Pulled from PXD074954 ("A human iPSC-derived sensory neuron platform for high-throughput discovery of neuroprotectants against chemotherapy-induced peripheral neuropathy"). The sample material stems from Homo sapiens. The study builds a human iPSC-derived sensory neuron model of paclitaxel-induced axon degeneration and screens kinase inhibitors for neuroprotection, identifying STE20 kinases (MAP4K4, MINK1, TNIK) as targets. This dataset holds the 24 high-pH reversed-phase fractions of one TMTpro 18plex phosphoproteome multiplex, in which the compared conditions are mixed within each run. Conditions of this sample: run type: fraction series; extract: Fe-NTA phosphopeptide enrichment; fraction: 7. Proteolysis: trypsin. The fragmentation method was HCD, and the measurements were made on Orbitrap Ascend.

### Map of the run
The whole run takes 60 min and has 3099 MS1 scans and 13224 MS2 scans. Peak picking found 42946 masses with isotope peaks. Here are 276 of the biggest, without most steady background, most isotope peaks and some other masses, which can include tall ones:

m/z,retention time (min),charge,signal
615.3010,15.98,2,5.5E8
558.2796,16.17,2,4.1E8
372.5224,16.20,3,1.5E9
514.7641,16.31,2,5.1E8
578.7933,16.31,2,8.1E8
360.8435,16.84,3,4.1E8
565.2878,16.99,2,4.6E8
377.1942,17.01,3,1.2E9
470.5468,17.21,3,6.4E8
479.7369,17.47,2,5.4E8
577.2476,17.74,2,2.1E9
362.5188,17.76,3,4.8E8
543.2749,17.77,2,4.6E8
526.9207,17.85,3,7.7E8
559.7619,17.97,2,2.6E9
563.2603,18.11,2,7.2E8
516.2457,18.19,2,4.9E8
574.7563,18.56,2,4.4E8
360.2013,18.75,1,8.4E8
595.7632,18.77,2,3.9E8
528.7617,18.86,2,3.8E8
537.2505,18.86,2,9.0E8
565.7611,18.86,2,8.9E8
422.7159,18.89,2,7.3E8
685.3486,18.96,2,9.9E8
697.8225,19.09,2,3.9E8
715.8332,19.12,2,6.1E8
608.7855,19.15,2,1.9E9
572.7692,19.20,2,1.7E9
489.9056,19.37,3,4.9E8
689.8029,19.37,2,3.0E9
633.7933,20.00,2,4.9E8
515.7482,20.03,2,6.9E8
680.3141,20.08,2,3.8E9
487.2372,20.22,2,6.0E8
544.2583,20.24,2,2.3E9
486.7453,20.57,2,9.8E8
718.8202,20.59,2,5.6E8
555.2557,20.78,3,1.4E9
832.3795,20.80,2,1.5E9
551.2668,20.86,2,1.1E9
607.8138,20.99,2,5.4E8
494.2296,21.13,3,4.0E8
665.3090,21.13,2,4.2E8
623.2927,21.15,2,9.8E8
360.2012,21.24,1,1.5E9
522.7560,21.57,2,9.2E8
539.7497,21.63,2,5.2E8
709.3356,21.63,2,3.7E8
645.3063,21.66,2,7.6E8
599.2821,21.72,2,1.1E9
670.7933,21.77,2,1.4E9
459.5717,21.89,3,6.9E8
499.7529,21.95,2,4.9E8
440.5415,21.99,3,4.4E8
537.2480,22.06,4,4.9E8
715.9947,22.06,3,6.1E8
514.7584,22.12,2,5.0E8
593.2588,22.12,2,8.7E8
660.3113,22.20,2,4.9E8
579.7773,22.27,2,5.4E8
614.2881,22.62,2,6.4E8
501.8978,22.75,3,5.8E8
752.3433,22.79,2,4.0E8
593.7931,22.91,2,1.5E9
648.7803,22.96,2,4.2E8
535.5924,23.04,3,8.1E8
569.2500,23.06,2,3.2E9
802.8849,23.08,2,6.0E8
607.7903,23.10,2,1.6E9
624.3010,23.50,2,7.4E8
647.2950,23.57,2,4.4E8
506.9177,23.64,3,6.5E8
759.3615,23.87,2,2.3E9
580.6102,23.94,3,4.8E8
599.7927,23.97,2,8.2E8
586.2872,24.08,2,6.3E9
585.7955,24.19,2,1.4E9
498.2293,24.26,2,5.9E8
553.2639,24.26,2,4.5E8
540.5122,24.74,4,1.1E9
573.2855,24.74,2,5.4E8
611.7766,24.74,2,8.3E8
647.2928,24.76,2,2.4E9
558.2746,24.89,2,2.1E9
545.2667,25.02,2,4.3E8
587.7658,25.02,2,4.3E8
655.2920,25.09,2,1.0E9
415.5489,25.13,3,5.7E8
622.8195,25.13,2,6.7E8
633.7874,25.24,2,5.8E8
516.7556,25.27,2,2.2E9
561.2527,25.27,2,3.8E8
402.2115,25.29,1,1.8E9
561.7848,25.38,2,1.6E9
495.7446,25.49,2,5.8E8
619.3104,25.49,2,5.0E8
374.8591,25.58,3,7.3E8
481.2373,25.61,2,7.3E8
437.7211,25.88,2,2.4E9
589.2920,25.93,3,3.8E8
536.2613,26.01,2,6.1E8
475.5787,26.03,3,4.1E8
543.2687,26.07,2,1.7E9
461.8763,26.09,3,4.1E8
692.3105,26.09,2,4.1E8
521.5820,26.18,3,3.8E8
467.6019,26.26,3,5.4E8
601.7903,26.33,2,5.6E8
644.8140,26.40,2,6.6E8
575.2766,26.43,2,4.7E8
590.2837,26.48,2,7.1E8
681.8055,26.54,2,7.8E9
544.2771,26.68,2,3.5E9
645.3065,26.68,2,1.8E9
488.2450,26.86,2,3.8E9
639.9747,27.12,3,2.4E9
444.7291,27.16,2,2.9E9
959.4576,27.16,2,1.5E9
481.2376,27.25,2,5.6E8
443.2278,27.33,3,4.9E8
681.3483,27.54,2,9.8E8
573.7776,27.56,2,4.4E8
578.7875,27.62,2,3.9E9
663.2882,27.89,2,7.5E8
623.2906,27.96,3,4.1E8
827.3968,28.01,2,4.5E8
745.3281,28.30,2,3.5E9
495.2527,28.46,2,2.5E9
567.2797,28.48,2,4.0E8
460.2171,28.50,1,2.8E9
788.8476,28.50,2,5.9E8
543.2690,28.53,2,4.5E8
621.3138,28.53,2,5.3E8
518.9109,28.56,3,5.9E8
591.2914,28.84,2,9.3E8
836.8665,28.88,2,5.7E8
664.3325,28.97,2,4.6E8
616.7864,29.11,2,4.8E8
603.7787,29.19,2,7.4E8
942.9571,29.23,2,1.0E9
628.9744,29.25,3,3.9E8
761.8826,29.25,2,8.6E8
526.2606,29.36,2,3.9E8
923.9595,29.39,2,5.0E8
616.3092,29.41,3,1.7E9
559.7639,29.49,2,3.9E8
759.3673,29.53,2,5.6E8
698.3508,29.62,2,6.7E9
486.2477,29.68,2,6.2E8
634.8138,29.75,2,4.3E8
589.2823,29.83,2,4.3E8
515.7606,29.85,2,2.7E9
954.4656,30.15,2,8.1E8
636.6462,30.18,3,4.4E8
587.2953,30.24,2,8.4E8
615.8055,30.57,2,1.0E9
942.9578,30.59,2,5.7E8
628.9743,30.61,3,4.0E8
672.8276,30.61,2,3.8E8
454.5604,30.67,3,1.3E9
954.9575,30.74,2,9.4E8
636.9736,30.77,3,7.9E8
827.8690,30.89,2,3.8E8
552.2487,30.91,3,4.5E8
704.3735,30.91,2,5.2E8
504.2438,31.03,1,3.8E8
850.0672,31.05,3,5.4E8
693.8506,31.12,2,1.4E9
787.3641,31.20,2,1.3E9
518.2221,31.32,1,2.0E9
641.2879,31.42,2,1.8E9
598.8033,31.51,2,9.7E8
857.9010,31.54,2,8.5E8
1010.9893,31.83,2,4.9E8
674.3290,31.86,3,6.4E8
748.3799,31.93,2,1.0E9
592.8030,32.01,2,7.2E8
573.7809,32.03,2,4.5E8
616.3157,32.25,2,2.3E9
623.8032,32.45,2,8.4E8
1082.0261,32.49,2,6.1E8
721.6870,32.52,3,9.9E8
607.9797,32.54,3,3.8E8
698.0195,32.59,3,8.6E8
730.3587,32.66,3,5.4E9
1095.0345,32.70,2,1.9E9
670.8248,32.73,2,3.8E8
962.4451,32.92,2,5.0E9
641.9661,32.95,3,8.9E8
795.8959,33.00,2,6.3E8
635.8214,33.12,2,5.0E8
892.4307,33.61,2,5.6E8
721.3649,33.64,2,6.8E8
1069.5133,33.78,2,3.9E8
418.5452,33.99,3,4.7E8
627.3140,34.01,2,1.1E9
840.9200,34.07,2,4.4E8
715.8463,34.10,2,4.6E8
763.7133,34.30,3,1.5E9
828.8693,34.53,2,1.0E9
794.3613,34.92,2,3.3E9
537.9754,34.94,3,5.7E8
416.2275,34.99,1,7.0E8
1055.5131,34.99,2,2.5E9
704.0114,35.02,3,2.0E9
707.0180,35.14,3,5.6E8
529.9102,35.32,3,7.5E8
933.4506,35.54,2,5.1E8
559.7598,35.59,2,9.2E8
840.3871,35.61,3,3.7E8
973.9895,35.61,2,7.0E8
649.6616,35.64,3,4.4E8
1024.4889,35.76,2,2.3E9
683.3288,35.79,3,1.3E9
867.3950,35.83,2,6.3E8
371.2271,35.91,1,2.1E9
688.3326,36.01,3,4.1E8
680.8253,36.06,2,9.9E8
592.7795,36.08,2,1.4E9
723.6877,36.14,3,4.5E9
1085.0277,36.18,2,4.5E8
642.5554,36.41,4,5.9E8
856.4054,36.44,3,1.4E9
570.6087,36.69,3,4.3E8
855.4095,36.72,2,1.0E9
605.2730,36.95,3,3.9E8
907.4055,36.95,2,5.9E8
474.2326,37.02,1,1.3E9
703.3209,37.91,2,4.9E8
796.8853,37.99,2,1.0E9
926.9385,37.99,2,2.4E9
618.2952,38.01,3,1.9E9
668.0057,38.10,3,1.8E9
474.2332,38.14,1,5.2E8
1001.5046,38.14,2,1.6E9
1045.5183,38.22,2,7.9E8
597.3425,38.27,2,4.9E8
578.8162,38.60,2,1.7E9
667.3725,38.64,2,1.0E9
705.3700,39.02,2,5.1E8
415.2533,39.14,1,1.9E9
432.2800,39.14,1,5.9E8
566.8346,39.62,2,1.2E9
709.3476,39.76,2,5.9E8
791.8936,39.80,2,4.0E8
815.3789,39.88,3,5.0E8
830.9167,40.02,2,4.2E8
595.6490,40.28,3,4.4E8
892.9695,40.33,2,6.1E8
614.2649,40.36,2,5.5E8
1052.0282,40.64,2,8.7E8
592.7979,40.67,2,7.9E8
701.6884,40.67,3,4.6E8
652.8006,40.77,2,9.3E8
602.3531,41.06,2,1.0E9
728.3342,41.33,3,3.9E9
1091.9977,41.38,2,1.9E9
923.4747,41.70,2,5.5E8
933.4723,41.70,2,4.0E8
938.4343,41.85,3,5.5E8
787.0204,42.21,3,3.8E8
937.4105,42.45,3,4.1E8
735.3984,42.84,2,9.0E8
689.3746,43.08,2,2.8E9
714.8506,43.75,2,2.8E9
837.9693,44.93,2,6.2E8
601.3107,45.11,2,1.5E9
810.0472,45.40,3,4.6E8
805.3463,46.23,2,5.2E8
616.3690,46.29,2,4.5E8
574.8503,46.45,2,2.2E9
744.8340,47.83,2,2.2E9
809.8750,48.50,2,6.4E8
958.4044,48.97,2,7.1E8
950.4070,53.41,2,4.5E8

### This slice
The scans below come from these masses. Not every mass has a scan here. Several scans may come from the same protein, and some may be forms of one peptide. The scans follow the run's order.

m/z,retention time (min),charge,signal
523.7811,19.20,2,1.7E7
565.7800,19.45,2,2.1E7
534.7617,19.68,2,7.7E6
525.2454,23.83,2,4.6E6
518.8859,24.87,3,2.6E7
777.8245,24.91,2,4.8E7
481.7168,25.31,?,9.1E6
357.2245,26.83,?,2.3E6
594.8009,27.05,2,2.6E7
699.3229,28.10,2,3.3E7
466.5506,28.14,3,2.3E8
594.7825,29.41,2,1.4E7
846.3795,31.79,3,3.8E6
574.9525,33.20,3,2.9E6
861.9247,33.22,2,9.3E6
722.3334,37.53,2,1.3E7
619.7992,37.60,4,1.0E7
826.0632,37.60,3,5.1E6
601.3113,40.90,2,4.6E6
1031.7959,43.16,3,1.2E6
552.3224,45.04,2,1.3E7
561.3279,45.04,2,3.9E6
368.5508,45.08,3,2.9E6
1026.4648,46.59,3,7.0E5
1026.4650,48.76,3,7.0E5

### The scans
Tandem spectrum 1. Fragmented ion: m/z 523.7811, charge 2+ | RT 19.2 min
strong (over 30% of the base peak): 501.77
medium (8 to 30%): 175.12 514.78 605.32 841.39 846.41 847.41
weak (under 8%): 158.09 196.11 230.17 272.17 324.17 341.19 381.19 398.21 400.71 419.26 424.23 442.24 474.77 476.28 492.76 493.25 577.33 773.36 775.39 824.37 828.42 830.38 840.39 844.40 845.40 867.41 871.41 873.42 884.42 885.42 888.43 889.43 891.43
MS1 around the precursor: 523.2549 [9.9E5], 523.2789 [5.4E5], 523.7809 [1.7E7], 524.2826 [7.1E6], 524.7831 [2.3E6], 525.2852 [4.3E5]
Labelled peaks: 175.12 [y1 +R], 272.17 [y2 +P], 341.19 [y3 +S[Dehydrated]], 442.24 [y4 +T], 419.26 [b1 +[TMTpro]-N], 476.28 [b2 +G], 605.32 [b3 +E], 775.39 [b5 +TS[Dehydrated]], 158.09 [y1-NH3], 324.17 [y3-NH3], 424.23 [y4-H2O], 577.33 [a3], 514.78 [precursor-H2O++]
Best hit: [TMTpro]-NGETS[Dehydrated]PR
Est. probability: 0.90

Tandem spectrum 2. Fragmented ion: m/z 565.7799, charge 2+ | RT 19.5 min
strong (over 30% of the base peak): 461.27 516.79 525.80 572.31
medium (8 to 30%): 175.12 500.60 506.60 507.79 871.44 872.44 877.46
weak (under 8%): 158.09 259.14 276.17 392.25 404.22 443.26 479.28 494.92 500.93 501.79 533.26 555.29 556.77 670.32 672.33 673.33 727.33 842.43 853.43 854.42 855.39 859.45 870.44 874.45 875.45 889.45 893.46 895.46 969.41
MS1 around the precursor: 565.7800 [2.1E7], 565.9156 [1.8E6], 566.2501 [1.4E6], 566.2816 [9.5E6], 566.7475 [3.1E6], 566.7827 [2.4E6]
Labelled peaks: 175.12 [y1 +R], 276.17 [y2 +T], 404.22 [y3 +Q], 572.31 [y5 +PA], 392.25 [b1 +[TMTpro]-S], 727.33 [b4 +S[Phospho]PA], 855.39 [b5 +Q], 158.09 [y1-NH3], 259.14 [y2-NH3], 555.29 [y5-NH3], 461.27 [b2-H3PO4], 516.79 [precursor-H3PO4++], 556.77 [precursor-H2O++]
Best hit: [TMTpro]-SS[Phospho]PAQTR
Est. probability: 0.98

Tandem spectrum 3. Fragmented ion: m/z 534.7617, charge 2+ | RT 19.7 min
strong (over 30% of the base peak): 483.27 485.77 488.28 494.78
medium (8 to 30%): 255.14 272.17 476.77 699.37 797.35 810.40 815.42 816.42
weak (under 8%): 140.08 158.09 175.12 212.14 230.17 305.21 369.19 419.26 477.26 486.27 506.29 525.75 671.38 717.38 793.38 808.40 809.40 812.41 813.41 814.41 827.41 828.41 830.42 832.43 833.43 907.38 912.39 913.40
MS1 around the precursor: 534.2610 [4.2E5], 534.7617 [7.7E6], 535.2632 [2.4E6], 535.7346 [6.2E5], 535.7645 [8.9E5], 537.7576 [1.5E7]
Labelled peaks: 175.12 [y1 +R], 272.17 [y2 +P], 419.26 [b1 +[TMTpro]-N], 797.35 [b5], 158.09 [y1-NH3], 255.14 [y2-NH3], 699.37 [b5-H3PO4], 485.77 [precursor-H3PO4++], 525.75 [precursor-H2O++], 305.21 [cleaved tag]
Best hit: [TMTpro]-NPGGS[Phospho]PR
Est. probability: 0.40

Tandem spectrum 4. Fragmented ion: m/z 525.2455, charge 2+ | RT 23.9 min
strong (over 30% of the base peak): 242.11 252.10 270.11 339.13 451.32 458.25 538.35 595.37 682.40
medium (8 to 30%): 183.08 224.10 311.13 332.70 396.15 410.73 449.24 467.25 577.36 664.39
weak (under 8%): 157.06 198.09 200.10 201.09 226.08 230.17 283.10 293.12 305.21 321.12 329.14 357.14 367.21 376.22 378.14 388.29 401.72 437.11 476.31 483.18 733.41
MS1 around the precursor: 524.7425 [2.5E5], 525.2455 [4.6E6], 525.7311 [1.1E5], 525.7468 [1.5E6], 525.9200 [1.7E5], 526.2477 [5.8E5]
Labelled peaks: 451.32 [y1 +K[TMTpro]], 538.35 [y2 +S], 595.37 [y3 +G], 682.40 [y4 +S], 201.09 [b2 +[Acetyl]-AS], 577.36 [y3-H2O], 664.39 [y4-H2O], 332.70 [y4-H2O++], 376.22 [y5-H3PO4++], 183.08 [b2-H2O], 270.11 [b3-H3PO4], 357.14 [b4-H3PO4], 437.11 [b4-H2O], 305.21 [cleaved tag]
Best hit: [Acetyl]-ASS[Phospho]SGSK[TMTpro]
Est. probability: 0.65
Alternatives: [Acetyl]-AS[Phospho]SSGSK[TMTpro] (0.25); [Acetyl]-ASSS[Phospho]GSK[TMTpro] (0.10)
The peaks do not settle the modification site.

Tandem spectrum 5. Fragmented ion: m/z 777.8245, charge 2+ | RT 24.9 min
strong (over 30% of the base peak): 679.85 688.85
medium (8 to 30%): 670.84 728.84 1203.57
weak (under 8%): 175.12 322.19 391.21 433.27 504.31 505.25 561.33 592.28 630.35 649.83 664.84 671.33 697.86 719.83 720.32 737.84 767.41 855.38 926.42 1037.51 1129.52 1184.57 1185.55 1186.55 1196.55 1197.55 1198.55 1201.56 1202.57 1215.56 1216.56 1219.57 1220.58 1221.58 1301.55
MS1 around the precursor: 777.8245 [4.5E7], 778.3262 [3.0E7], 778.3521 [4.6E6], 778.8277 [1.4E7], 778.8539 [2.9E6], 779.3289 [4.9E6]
Labelled peaks: 175.12 [y1 +R], 322.19 [y2 +F], 433.27 [b1 +[TMTpro]-Q], 504.31 [b2 +A], 561.33 [b3 +G], 391.21 [y3-H3PO4], 505.25 [y4-H3PO4], 592.28 [y5-H3PO4], 630.35 [b4-H3PO4], 767.41 [b5-H3PO4], 728.84 [precursor-H3PO4++]
Best hit: [TMTpro]-QAGS[Phospho]HSNS[Phospho]FR
Est. probability: 0.95

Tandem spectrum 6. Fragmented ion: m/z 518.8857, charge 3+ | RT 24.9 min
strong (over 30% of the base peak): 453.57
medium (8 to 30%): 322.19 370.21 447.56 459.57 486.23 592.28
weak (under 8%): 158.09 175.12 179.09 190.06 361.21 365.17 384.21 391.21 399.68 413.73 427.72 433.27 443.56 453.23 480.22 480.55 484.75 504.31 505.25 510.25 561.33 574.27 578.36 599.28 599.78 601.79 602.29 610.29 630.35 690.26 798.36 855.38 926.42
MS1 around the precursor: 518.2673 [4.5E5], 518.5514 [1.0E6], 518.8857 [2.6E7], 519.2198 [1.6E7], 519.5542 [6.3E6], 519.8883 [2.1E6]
Same neutral mass as scan 5, in a different charge state and at about the same time. Recurring here: scan 5's b1, b2, b3, y1 and y2.
Labelled peaks: 175.12 [y1 +R], 322.19 [y2 +F], 690.26 [y5 +SNS[Phospho]], 433.27 [b1 +[TMTpro]-Q], 504.31 [b2 +A], 561.33 [b3 +G], 158.09 [y1-NH3], 391.21 [y3-H3PO4], 505.25 [y4-H3PO4], 592.28 [y5-H3PO4], 365.17 [y6-H3PO4++], 630.35 [b4-H3PO4], 384.21 [b5-H3PO4++], 427.72 [b6-H3PO4++], 484.75 [b7-H3PO4++], 486.23 [precursor-H3PO4+++]
Best hit: [TMTpro]-QAGS[Phospho]HSNS[Phospho]FR
Est. probability: 0.99

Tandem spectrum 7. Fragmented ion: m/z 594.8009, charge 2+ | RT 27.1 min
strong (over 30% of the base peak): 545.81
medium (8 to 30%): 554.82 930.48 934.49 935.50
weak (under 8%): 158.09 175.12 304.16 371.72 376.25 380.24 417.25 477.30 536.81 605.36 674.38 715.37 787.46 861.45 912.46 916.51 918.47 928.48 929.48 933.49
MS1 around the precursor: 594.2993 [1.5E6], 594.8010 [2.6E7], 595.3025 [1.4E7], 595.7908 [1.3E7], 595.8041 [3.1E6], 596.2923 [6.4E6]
Labelled peaks: 175.12 [y1 +R], 304.16 [y2 +E], 417.25 [y3 +I], 376.25 [b1 +[TMTpro]-A], 477.30 [b2 +T], 605.36 [b3 +Q], 158.09 [y1-NH3], 715.37 [y6-H3PO4], 674.38 [b4-H3PO4], 787.46 [b5-H3PO4], 916.51 [b6-H3PO4], 545.81 [precursor-H3PO4++]
Best hit: [TMTpro]-ATQS[Phospho]IER
Est. probability: 0.99

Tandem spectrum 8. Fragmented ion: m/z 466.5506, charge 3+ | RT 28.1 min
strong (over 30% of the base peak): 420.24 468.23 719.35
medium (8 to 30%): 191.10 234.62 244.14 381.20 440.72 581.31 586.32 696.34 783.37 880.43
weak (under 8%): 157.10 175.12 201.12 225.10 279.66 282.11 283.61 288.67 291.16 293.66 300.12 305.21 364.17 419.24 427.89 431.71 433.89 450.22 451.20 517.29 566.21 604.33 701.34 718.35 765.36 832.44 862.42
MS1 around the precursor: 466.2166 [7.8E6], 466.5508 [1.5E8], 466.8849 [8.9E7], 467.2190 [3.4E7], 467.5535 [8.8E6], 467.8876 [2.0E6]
Labelled peaks: 175.12 [y1 +R], 566.21 [y4 +SHS[Phospho]], 283.61 [y4++], 420.24 [b1 +[TMTpro]-D], 517.29 [b2 +P], 604.33 [b3 +S], 719.35 [b4 +D], 832.44 [b5 +L], 244.14 [y2-H3PO4], 381.20 [y3-H3PO4], 191.10 [y3-H3PO4++], 468.23 [y4-H3PO4], 234.62 [y4-H3PO4++], 581.31 [y5-H3PO4], 291.16 [y5-H3PO4++], 696.34 [y6-H3PO4], 783.37 [y7-H3PO4], 880.43 [y8-H3PO4], 440.72 [y8-H3PO4++], 586.32 [b3-H2O], 701.34 [b4-H2O], 433.89 [precursor-H3PO4+++], 201.12 [LS internal], 225.10 [SH internal], 282.11 [PSD-H2O internal], 300.12 [PSD internal], 305.21 [cleaved tag]
Best hit: [TMTpro]-DPSDLSHS[Phospho]R
Est. probability: 0.99

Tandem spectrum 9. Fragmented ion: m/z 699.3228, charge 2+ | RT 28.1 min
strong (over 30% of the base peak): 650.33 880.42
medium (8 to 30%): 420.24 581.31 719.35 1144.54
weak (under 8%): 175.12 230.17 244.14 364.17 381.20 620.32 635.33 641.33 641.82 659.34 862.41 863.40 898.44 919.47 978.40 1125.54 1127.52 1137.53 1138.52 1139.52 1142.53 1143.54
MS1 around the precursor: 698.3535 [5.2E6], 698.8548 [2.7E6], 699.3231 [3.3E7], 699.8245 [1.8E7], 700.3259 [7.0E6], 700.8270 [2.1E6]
The same neutral mass as scan 8, in a different charge state and at about the same time. Shared peaks include scan 8's b1, b4 and y1.
Labelled peaks: 175.12 [y1 +R], 978.40 [y8], 420.24 [b1 +[TMTpro]-D], 719.35 [b4 +PSD], 919.47 [b6 +LS], 244.14 [y2-H3PO4], 381.20 [y3-H3PO4], 581.31 [y5-H3PO4], 880.42 [y8-H3PO4], 1125.54 [b8-H3PO4], 650.33 [precursor-H3PO4++]
Best hit: [TMTpro]-DPSDLSHS[Phospho]R
Est. probability: 0.99

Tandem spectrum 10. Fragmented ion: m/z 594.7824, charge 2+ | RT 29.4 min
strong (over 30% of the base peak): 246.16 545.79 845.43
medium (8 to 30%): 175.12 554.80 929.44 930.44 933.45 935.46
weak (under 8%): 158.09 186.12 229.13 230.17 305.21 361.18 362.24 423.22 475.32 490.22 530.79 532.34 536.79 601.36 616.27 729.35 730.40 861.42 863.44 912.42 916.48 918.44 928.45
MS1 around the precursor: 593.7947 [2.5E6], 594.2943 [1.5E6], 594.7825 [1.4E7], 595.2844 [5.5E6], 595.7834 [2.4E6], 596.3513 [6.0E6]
Labelled peaks: 175.12 [y1 +R], 246.16 [y2 +A], 361.18 [y3 +D], 490.22 [y4 +E], 362.24 [b1 +[TMTpro]-G], 475.32 [b2 +I], 532.34 [b3 +G], 158.09 [y1-NH3], 229.13 [y2-NH3], 616.27 [y6-H3PO4], 729.35 [y7-H3PO4], 601.36 [b4-H3PO4], 730.40 [b5-H3PO4], 845.43 [b6-H3PO4], 545.79 [precursor-H3PO4++], 305.21 [cleaved tag]
Best hit: [TMTpro]-GIGS[Phospho]EDAR
Est. probability: 0.99

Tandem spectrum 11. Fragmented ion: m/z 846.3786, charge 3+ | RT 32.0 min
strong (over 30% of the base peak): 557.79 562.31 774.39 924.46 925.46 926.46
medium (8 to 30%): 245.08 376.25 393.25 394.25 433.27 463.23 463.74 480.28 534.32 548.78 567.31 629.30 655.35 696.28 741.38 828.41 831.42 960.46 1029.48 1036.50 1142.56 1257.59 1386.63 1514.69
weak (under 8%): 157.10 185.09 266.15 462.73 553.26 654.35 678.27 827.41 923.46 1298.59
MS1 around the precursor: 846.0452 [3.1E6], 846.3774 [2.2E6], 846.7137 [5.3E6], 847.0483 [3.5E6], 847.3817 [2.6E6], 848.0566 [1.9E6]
Labelled peaks: none
Best hit: no peptide assigned

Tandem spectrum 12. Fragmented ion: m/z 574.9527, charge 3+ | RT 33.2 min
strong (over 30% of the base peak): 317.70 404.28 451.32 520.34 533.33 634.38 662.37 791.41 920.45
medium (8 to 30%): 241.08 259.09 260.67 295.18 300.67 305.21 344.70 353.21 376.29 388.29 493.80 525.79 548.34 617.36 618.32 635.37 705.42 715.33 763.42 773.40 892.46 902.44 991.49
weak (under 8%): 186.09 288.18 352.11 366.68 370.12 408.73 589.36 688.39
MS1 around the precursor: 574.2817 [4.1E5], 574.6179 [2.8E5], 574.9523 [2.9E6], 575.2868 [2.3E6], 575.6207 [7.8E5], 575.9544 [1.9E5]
Labelled peaks: 451.32 [y1 +K[TMTpro]], 618.32 [y2 +S[Phospho]], 366.68 [y3++ +N], 404.28 [b1 +[TMTpro]-V], 533.33 [b2 +E], 662.37 [b3 +E], 791.41 [b4 +E], 920.45 [b5 +E], 991.49 [b6 +A], 520.34 [y2-H3PO4], 260.67 [y2-H3PO4++], 715.33 [y3-NH3], 317.70 [y3-H3PO4++], 705.42 [y4-H3PO4], 353.21 [y4-H3PO4++], 773.40 [b4-H2O], 902.44 [b5-H2O], 376.29 [a1], 763.42 [a4], 892.46 [a5], 186.09 [AN internal], 241.08 [EE-H2O internal], 259.09 [EE internal], 305.21 [cleaved tag]
Best hit: [TMTpro]-VEEEEANS[Phospho]K[TMTpro]
Est. probability: 0.99

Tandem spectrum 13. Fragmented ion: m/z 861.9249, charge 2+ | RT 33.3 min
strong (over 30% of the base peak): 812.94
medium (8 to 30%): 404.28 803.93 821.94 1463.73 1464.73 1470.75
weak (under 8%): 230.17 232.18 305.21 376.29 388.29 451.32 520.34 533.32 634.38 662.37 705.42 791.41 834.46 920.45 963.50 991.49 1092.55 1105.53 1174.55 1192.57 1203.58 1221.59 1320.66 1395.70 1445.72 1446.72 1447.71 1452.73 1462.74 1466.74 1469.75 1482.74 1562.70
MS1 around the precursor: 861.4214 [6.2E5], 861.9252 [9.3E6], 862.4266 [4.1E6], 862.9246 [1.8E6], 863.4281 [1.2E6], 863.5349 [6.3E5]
Same neutral mass as scan 12, in a different charge state and at about the same time. Shared peaks include scan 12's b1, b2, b3, b4, b5, b6 and y1.
Labelled peaks: 451.32 [y1 +K[TMTpro]], 404.28 [b1 +[TMTpro]-V], 533.32 [b2 +E], 662.37 [b3 +E], 791.41 [b4 +E], 920.45 [b5 +E], 991.49 [b6 +A], 1105.53 [b7 +N], 520.34 [y2-H3PO4], 705.42 [y4-H3PO4], 834.46 [y5-H3PO4], 963.50 [y6-H3PO4], 1092.55 [y7-H3PO4], 1221.59 [y8-H3PO4], 1174.55 [b8-H3PO4], 376.29 [a1], 812.94 [precursor-H3PO4++], 305.21 [cleaved tag]
Best hit: [TMTpro]-VEEEEANS[Phospho]K[TMTpro]
Est. probability: 0.99

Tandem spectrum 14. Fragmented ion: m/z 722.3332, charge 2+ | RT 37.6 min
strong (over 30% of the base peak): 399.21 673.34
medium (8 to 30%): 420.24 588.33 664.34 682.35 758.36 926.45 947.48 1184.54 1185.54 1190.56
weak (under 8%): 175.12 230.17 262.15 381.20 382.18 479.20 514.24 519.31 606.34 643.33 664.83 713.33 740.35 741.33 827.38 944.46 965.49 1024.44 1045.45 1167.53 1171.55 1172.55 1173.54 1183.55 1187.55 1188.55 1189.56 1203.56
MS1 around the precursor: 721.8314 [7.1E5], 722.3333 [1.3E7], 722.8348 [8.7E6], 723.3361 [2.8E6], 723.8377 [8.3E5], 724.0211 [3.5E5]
Labelled peaks: 175.12 [y1 +R], 262.15 [y2 +S], 399.21 [y3 +H], 514.24 [y4 +D], 758.36 [y6 +PF], 420.24 [b1 +[TMTpro]-D], 519.31 [b2 +V], 1045.45 [b6], 381.20 [y3-H2O], 382.18 [y3-NH3], 740.35 [y6-H2O], 741.33 [y6-NH3], 827.38 [y7-H3PO4], 926.45 [y8-H3PO4], 588.33 [b3-H3PO4], 947.48 [b6-H3PO4], 673.34 [precursor-H3PO4++], 713.33 [precursor-H2O++]
Best hit: [TMTpro]-DVS[Phospho]PFDHSR
Est. probability: 0.99

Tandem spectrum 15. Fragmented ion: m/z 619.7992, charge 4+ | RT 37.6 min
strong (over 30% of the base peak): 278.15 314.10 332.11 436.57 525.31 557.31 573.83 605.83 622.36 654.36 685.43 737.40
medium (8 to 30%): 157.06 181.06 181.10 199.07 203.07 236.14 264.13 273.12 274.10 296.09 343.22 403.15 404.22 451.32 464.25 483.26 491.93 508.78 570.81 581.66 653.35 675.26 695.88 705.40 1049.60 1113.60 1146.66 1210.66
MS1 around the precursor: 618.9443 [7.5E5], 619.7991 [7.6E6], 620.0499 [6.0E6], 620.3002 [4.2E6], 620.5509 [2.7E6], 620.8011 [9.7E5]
Labelled peaks: 451.32 [y1 +K[TMTpro]], 685.43 [y3 +PH], 343.22 [y3++], 508.78 [y6++ +PSM[Oxidation]], 1113.60 [y7 +P], 557.31 [y7++], 1210.66 [y8 +P], 605.83 [y8++], 404.22 [y8+++], 654.36 [y9++ +P], 436.57 [y9+++], 332.11 [b3 +[Acetyl]-SSD], 403.15 [b4 +A], 675.26 [b7 +SQG], 1049.60 [y7-CH4SO], 525.31 [y7-CH4SO++], 1146.66 [y8-CH4SO], 573.83 [y8-CH4SO++], 622.36 [y9-CH4SO++], 695.88 [y10-H3PO4++], 199.07 [b2-H2O], 314.10 [b3-H2O], 203.07 [SD internal], 273.12 [SQG internal], 274.10 [SDA internal]
Best hit: [Acetyl]-SSDASQGVITT[Phospho]PPPPSM[Oxidation]PHK[TMTpro]
Est. probability: 0.95

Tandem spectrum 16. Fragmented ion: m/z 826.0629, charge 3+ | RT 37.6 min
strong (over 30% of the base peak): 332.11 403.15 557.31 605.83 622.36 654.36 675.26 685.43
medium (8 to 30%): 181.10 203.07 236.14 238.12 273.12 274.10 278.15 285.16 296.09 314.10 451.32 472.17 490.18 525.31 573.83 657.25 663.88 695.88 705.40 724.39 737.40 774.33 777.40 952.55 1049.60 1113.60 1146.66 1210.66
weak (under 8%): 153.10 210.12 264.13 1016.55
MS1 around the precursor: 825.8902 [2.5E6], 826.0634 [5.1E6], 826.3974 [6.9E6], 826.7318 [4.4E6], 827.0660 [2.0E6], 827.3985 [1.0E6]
The same neutral mass as scan 15, in a different charge state and at about the same time. The peaks in common include scan 15's b7, y1, y3, y7, y7++, y8, y8++ and y9++.
Labelled peaks: 451.32 [y1 +K[TMTpro]], 685.43 [y3 +PH], 1016.55 [y6 +PSM[Oxidation]], 1113.60 [y7 +P], 557.31 [y7++], 1210.66 [y8 +P], 605.83 [y8++], 654.36 [y9++ +P], 332.11 [b3 +[Acetyl]-SSD], 403.15 [b4 +A], 490.18 [b5 +S], 675.26 [b7 +QG], 774.33 [b8 +V], 952.55 [y6-CH4SO], 1049.60 [y7-CH4SO], 525.31 [y7-CH4SO++], 1146.66 [y8-CH4SO], 573.83 [y8-CH4SO++], 622.36 [y9-CH4SO++], 695.88 [y10-H3PO4++], 314.10 [b3-H2O], 472.17 [b5-H2O], 657.25 [b7-H2O], 203.07 [SD internal], 273.12 [SQG internal], 274.10 [SDA internal], 285.16 [QGV internal]
Best hit: [Acetyl]-SSDASQGVITT[Phospho]PPPPSM[Oxidation]PHK[TMTpro]
Est. probability: 0.98

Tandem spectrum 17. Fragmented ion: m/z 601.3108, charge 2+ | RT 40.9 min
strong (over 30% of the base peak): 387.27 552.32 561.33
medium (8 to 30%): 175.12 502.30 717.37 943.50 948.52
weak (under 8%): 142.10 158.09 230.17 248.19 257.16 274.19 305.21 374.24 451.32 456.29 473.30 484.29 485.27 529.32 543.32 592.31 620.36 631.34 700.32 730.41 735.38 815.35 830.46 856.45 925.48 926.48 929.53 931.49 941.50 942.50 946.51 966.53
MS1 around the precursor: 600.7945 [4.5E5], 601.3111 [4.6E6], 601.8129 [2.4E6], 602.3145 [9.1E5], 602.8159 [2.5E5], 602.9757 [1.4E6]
Labelled peaks: 175.12 [y1 +R], 274.19 [y2 +V], 387.27 [y3 +L], 502.30 [y4 +D], 631.34 [y5 +E], 730.41 [y6 +V], 700.32 [b3 +[TMTpro]-S[Phospho]VE], 815.35 [b4 +D], 158.09 [y1-NH3], 257.16 [y2-NH3], 484.29 [y4-H2O], 485.27 [y4-NH3], 473.30 [b2-H3PO4], 717.37 [b4-H3PO4], 830.46 [b5-H3PO4], 929.53 [b6-H3PO4], 552.32 [precursor-H3PO4++], 592.31 [precursor-H2O++], 305.21 [cleaved tag]
Best hit: [TMTpro]-S[Phospho]VEDLVR
Est. probability: 0.99

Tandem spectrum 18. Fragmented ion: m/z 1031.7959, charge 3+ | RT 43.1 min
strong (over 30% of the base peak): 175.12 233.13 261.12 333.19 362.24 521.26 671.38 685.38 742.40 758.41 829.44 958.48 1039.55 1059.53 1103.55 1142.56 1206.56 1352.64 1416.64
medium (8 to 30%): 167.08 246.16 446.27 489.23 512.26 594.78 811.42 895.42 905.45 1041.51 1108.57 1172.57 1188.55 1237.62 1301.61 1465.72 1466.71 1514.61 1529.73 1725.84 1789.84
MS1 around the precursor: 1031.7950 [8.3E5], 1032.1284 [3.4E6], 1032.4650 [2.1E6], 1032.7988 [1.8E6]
Labelled peaks: 175.12 [y1 +R], 246.16 [y2 +A], 333.19 [y3 +S], 446.27 [y4 +L], 671.38 [y6 +PQ], 758.41 [y7 +S], 905.45 [y8 +M[Oxidation]], 1103.55 [y10 +PT], 1514.61 [y13 +DES[Phospho]], 362.24 [b1 +[TMTpro]-G], 685.38 [b4 +PPE], 742.40 [b5 +G], 829.44 [b6 +S], 958.48 [b7 +E], 1059.53 [b8 +T], 1206.56 [b9 +M[Oxidation]], 1039.55 [y10-CH4SO], 1172.57 [y11-H3PO4], 1301.61 [y12-H3PO4], 1416.64 [y13-H3PO4], 1529.73 [y14-H3PO4], 1789.84 [y16-H3PO4], 895.42 [y16-H3PO4++], 811.42 [b6-H2O], 1041.51 [b8-H2O], 1142.56 [b9-CH4SO], 1188.55 [b9-H2O], 233.13 [PY-CO internal], 261.12 [PY internal], 489.23 [PYID internal]
Best hit: [TMTpro]-GPPEGSETM[Oxidation]PYIDES[Phospho]PTM[Oxidation]SPQLSAR
Est. probability: 0.99

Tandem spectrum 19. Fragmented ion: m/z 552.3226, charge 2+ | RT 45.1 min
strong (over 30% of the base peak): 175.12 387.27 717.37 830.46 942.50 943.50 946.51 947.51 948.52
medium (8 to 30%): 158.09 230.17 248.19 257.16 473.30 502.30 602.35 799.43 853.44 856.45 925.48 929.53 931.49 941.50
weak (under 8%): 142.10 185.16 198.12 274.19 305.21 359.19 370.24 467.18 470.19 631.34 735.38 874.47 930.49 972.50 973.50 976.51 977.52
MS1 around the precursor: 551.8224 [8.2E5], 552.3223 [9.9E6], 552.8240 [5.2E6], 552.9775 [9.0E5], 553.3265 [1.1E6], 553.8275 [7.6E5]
Relative to scan 17, the neutral mass is about 97.98 Da lighter. Shared peaks include scan 17's y1, y2, y3, y4 and y5. Shifted by that mass: scan 17's b3 to 602.35, b4 to 717.37.
Labelled peaks: 175.12 [y1 +R], 274.19 [y2 +V], 387.27 [y3 +L], 502.30 [y4 +D], 631.34 [y5 +E], 473.30 [b2 +[TMTpro]-S[Dehydrated]V], 602.35 [b3 +E], 717.37 [b4 +D], 830.46 [b5 +L], 929.53 [b6 +V], 158.09 [y1-NH3], 257.16 [y2-NH3], 370.24 [y3-NH3], 305.21 [cleaved tag]
Best hit: [TMTpro]-S[Dehydrated]VEDLVR
Est. probability: 0.85

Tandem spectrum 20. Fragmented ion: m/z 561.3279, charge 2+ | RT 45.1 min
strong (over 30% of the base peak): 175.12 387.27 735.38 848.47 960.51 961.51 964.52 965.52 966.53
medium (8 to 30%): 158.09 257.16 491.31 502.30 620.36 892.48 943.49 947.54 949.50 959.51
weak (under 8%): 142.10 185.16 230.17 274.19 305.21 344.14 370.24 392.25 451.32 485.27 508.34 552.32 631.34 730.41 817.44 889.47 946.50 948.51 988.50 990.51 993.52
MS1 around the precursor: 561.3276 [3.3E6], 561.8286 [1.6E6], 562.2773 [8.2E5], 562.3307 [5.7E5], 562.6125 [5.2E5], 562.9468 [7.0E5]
Compared with scan 19, the neutral mass is about 18.01 Da heavier. Recurring here: scan 19's y1, y2, y3, y4 and y5. Moved by the same mass: that scan's b2 to 491.31, b3 to 620.36, b4 to 735.38, b5 to 848.47, b6 to 947.54.
Labelled peaks: 175.12 [y1 +R], 274.19 [y2 +V], 387.27 [y3 +L], 502.30 [y4 +D], 631.34 [y5 +E], 730.41 [y6 +V], 392.25 [b1 +[TMTpro]-S], 491.31 [b2 +V], 620.36 [b3 +E], 735.38 [b4 +D], 848.47 [b5 +L], 947.54 [b6 +V], 158.09 [y1-NH3], 257.16 [y2-NH3], 370.24 [y3-NH3], 485.27 [y4-NH3], 552.32 [precursor-H2O++], 344.14 [VED internal], 305.21 [cleaved tag]
Best hit: [TMTpro]-SVEDLVR
Est. probability: 0.99

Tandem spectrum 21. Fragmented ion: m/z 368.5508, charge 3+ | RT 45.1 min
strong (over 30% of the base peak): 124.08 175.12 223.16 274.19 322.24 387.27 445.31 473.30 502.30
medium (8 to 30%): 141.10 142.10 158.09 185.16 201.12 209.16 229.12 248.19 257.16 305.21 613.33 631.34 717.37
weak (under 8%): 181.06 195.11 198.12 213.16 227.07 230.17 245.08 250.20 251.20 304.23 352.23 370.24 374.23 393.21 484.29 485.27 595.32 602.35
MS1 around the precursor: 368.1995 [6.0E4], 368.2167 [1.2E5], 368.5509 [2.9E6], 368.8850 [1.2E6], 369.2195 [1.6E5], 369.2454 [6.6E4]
The same neutral mass as scan 19, at another charge and at about the same time. The peaks in common include that scan's b2, b3, b4, y1, y2, y3, y4 and y5.
Labelled peaks: 175.12 [y1 +R], 274.19 [y2 +V], 387.27 [y3 +L], 502.30 [y4 +D], 631.34 [y5 +E], 374.23 [b1 +[TMTpro]-S[Dehydrated]], 473.30 [b2 +V], 602.35 [b3 +E], 717.37 [b4 +D], 158.09 [y1-NH3], 257.16 [y2-NH3], 370.24 [y3-NH3], 484.29 [y4-H2O], 485.27 [y4-NH3], 613.33 [y5-H2O], 445.31 [a2], 185.16 [LV-CO internal], 201.12 [VE-CO internal], 213.16 [LV internal], 227.07 [ED-H2O internal], 229.12 [VE internal], 245.08 [ED internal], 305.21 [cleaved tag]
Best hit: [TMTpro]-S[Dehydrated]VEDLVR
Est. probability: 0.90

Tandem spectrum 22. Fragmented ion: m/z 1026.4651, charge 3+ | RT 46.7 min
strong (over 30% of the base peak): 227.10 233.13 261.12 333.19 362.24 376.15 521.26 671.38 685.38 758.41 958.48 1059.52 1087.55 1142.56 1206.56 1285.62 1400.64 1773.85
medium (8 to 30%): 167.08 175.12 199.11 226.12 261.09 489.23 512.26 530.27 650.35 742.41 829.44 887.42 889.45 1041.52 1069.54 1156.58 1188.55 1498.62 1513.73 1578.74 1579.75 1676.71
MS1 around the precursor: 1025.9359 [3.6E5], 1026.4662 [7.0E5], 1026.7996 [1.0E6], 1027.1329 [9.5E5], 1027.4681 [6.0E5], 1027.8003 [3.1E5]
Compared with scan 18, the neutral mass is about 15.99 Da lighter. The peaks in common include that scan's b6, b7, b8, b9, y1, y3, y6 and y7. Shifted by that mass: scan 18's y8 to 889.45, y10 to 1087.55, y13 to 1498.62.
Labelled peaks: 175.12 [y1 +R], 333.19 [y3 +SA], 671.38 [y6 +PQL], 758.41 [y7 +S], 889.45 [y8 +M], 1087.55 [y10 +PT], 1498.62 [y13 +DES[Phospho]], 362.24 [b1 +[TMTpro]-G], 685.38 [b4 +PPE], 742.41 [b5 +G], 829.44 [b6 +S], 958.48 [b7 +E], 1059.52 [b8 +T], 1206.56 [b9 +M[Oxidation]], 1579.75 [b12 +PYI], 1069.54 [y10-H2O], 1156.58 [y11-H3PO4], 1400.64 [y13-H3PO4], 1513.73 [y14-H3PO4], 1773.85 [y16-H3PO4], 887.42 [y16-H3PO4++], 1041.52 [b8-H2O], 1142.56 [b9-CH4SO], 1188.55 [b9-H2O], 199.11 [PT internal], 226.12 [PQ internal], 227.10 [PE internal], 233.13 [PY-CO internal], 261.12 [PY internal], 489.23 [PYID internal]
Best hit: [TMTpro]-GPPEGSETM[Oxidation]PYIDES[Phospho]PTMSPQLSAR
Est. probability: 0.98

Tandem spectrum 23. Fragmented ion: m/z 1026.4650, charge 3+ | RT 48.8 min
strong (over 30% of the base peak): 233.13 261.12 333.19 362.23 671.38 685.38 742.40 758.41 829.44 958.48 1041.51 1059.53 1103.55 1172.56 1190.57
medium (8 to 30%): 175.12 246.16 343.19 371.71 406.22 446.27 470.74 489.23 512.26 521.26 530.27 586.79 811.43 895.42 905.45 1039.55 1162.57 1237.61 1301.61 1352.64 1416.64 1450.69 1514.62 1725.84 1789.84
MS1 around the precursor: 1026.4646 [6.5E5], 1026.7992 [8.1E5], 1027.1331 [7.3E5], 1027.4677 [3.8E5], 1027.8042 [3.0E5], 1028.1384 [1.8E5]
The same precursor as scan 22, but 2 min later. A modification may sit on another residue here, which would move the fragments between the two sites. The peaks in common include scan 22's b5, b6, b7, b8, y1, y3, y6 and y7.
Labelled peaks: 175.12 [y1 +R], 246.16 [y2 +A], 333.19 [y3 +S], 446.27 [y4 +L], 671.38 [y6 +PQ], 758.41 [y7 +S], 905.45 [y8 +M[Oxidation]], 1103.55 [y10 +PT], 1514.62 [y13 +DES[Phospho]], 362.23 [b1 +[TMTpro]-G], 685.38 [b4 +PPE], 742.40 [b5 +G], 829.44 [b6 +S], 958.48 [b7 +E], 1059.53 [b8 +T], 1190.57 [b9 +M], 1450.69 [b11 +PY], 1039.55 [y10-CH4SO], 586.79 [y11-H3PO4++], 1301.61 [y12-H3PO4], 1416.64 [y13-H3PO4], 895.42 [y16-H3PO4++], 811.43 [b6-H2O], 1041.51 [b8-H2O], 1172.56 [b9-H2O], 1789.84 [b14-H2O], 1162.57 [a9], 233.13 [PY-CO internal], 261.12 [PY internal], 489.23 [PYID internal]
Best hit: [TMTpro]-GPPEGSETMPYIDES[Phospho]PTM[Oxidation]SPQLSAR
Est. probability: 0.99

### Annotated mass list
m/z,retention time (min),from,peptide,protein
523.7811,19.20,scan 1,[TMTpro]-NGETS[Dehydrated]PR,ADD3
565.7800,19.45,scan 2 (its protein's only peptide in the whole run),[TMTpro]-SS[Phospho]PAQTR,C6orf136 (or a close relative) (rests on one peptide)
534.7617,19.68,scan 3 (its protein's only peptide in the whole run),[TMTpro]-NPGGS[Phospho]PR (only a guess),"GRID1, if the peptide is right (rests on one peptide)"
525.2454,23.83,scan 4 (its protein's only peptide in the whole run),[Acetyl]-ASS[Phospho]SGSK[TMTpro] (site uncertain),CSNK1A1 (or a close relative) (rests on one peptide)
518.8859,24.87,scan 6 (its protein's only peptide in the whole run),[TMTpro]-QAGS[Phospho]HSNS[Phospho]FR,PTPRA (rests on one peptide)
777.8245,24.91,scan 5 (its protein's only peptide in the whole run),[TMTpro]-QAGS[Phospho]HSNS[Phospho]FR,PTPRA (rests on one peptide)
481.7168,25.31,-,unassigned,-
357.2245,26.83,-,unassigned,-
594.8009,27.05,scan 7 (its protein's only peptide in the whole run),[TMTpro]-ATQS[Phospho]IER,VTI1B (rests on one peptide)
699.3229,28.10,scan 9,[TMTpro]-DPSDLSHS[Phospho]R,EEPD1
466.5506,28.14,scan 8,[TMTpro]-DPSDLSHS[Phospho]R,EEPD1
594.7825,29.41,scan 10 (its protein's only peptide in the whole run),[TMTpro]-GIGS[Phospho]EDAR,CFDP1 (rests on one peptide)
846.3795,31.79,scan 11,unassigned,-
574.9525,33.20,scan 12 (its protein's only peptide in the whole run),[TMTpro]-VEEEEANS[Phospho]K[TMTpro],TMCO3 (rests on one peptide)
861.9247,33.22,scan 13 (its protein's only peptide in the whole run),[TMTpro]-VEEEEANS[Phospho]K[TMTpro],TMCO3 (rests on one peptide)
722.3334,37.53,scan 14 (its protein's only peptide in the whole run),[TMTpro]-DVS[Phospho]PFDHSR,PTPN1 (rests on one peptide)
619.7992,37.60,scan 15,[Acetyl]-SSDASQGVITT[Phospho]PPPPSM[Oxidation]PHK[TMTpro],ADD3
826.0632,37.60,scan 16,[Acetyl]-SSDASQGVITT[Phospho]PPPPSM[Oxidation]PHK[TMTpro],ADD3
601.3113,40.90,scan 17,[TMTpro]-S[Phospho]VEDLVR,EEPD1
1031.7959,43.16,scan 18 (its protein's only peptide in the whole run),[TMTpro]-GPPEGSETM[Oxidation]PYIDES[Phospho]PTM[Oxidation]SPQLSAR,ABR (rests on one peptide)
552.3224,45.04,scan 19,[TMTpro]-S[Dehydrated]VEDLVR,EEPD1
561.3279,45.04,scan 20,[TMTpro]-SVEDLVR,EEPD1
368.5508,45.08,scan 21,[TMTpro]-S[Dehydrated]VEDLVR,EEPD1
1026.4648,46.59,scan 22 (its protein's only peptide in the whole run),[TMTpro]-GPPEGSETM[Oxidation]PYIDES[Phospho]PTMSPQLSAR,ABR (rests on one peptide)
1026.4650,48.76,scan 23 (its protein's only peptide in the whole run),[TMTpro]-GPPEGSETMPYIDES[Phospho]PTM[Oxidation]SPQLSAR,ABR (rests on one peptide)

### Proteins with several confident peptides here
- Scans 1, 15 and 16: 2 peptides of Gamma-adducin (ADD3, Q9UEY8). These scans cover residues 2-21 and 457-463 of its 706 residues.
- Scans 8, 9, 17, 19, 20 and 21: 2 peptides of Endonuclease/exonuclease/phosphatase family domain-containing protein 1 (EEPD1, Q7L9B9). These scans cover residues 14-22 and 173-179 of its 569 residues.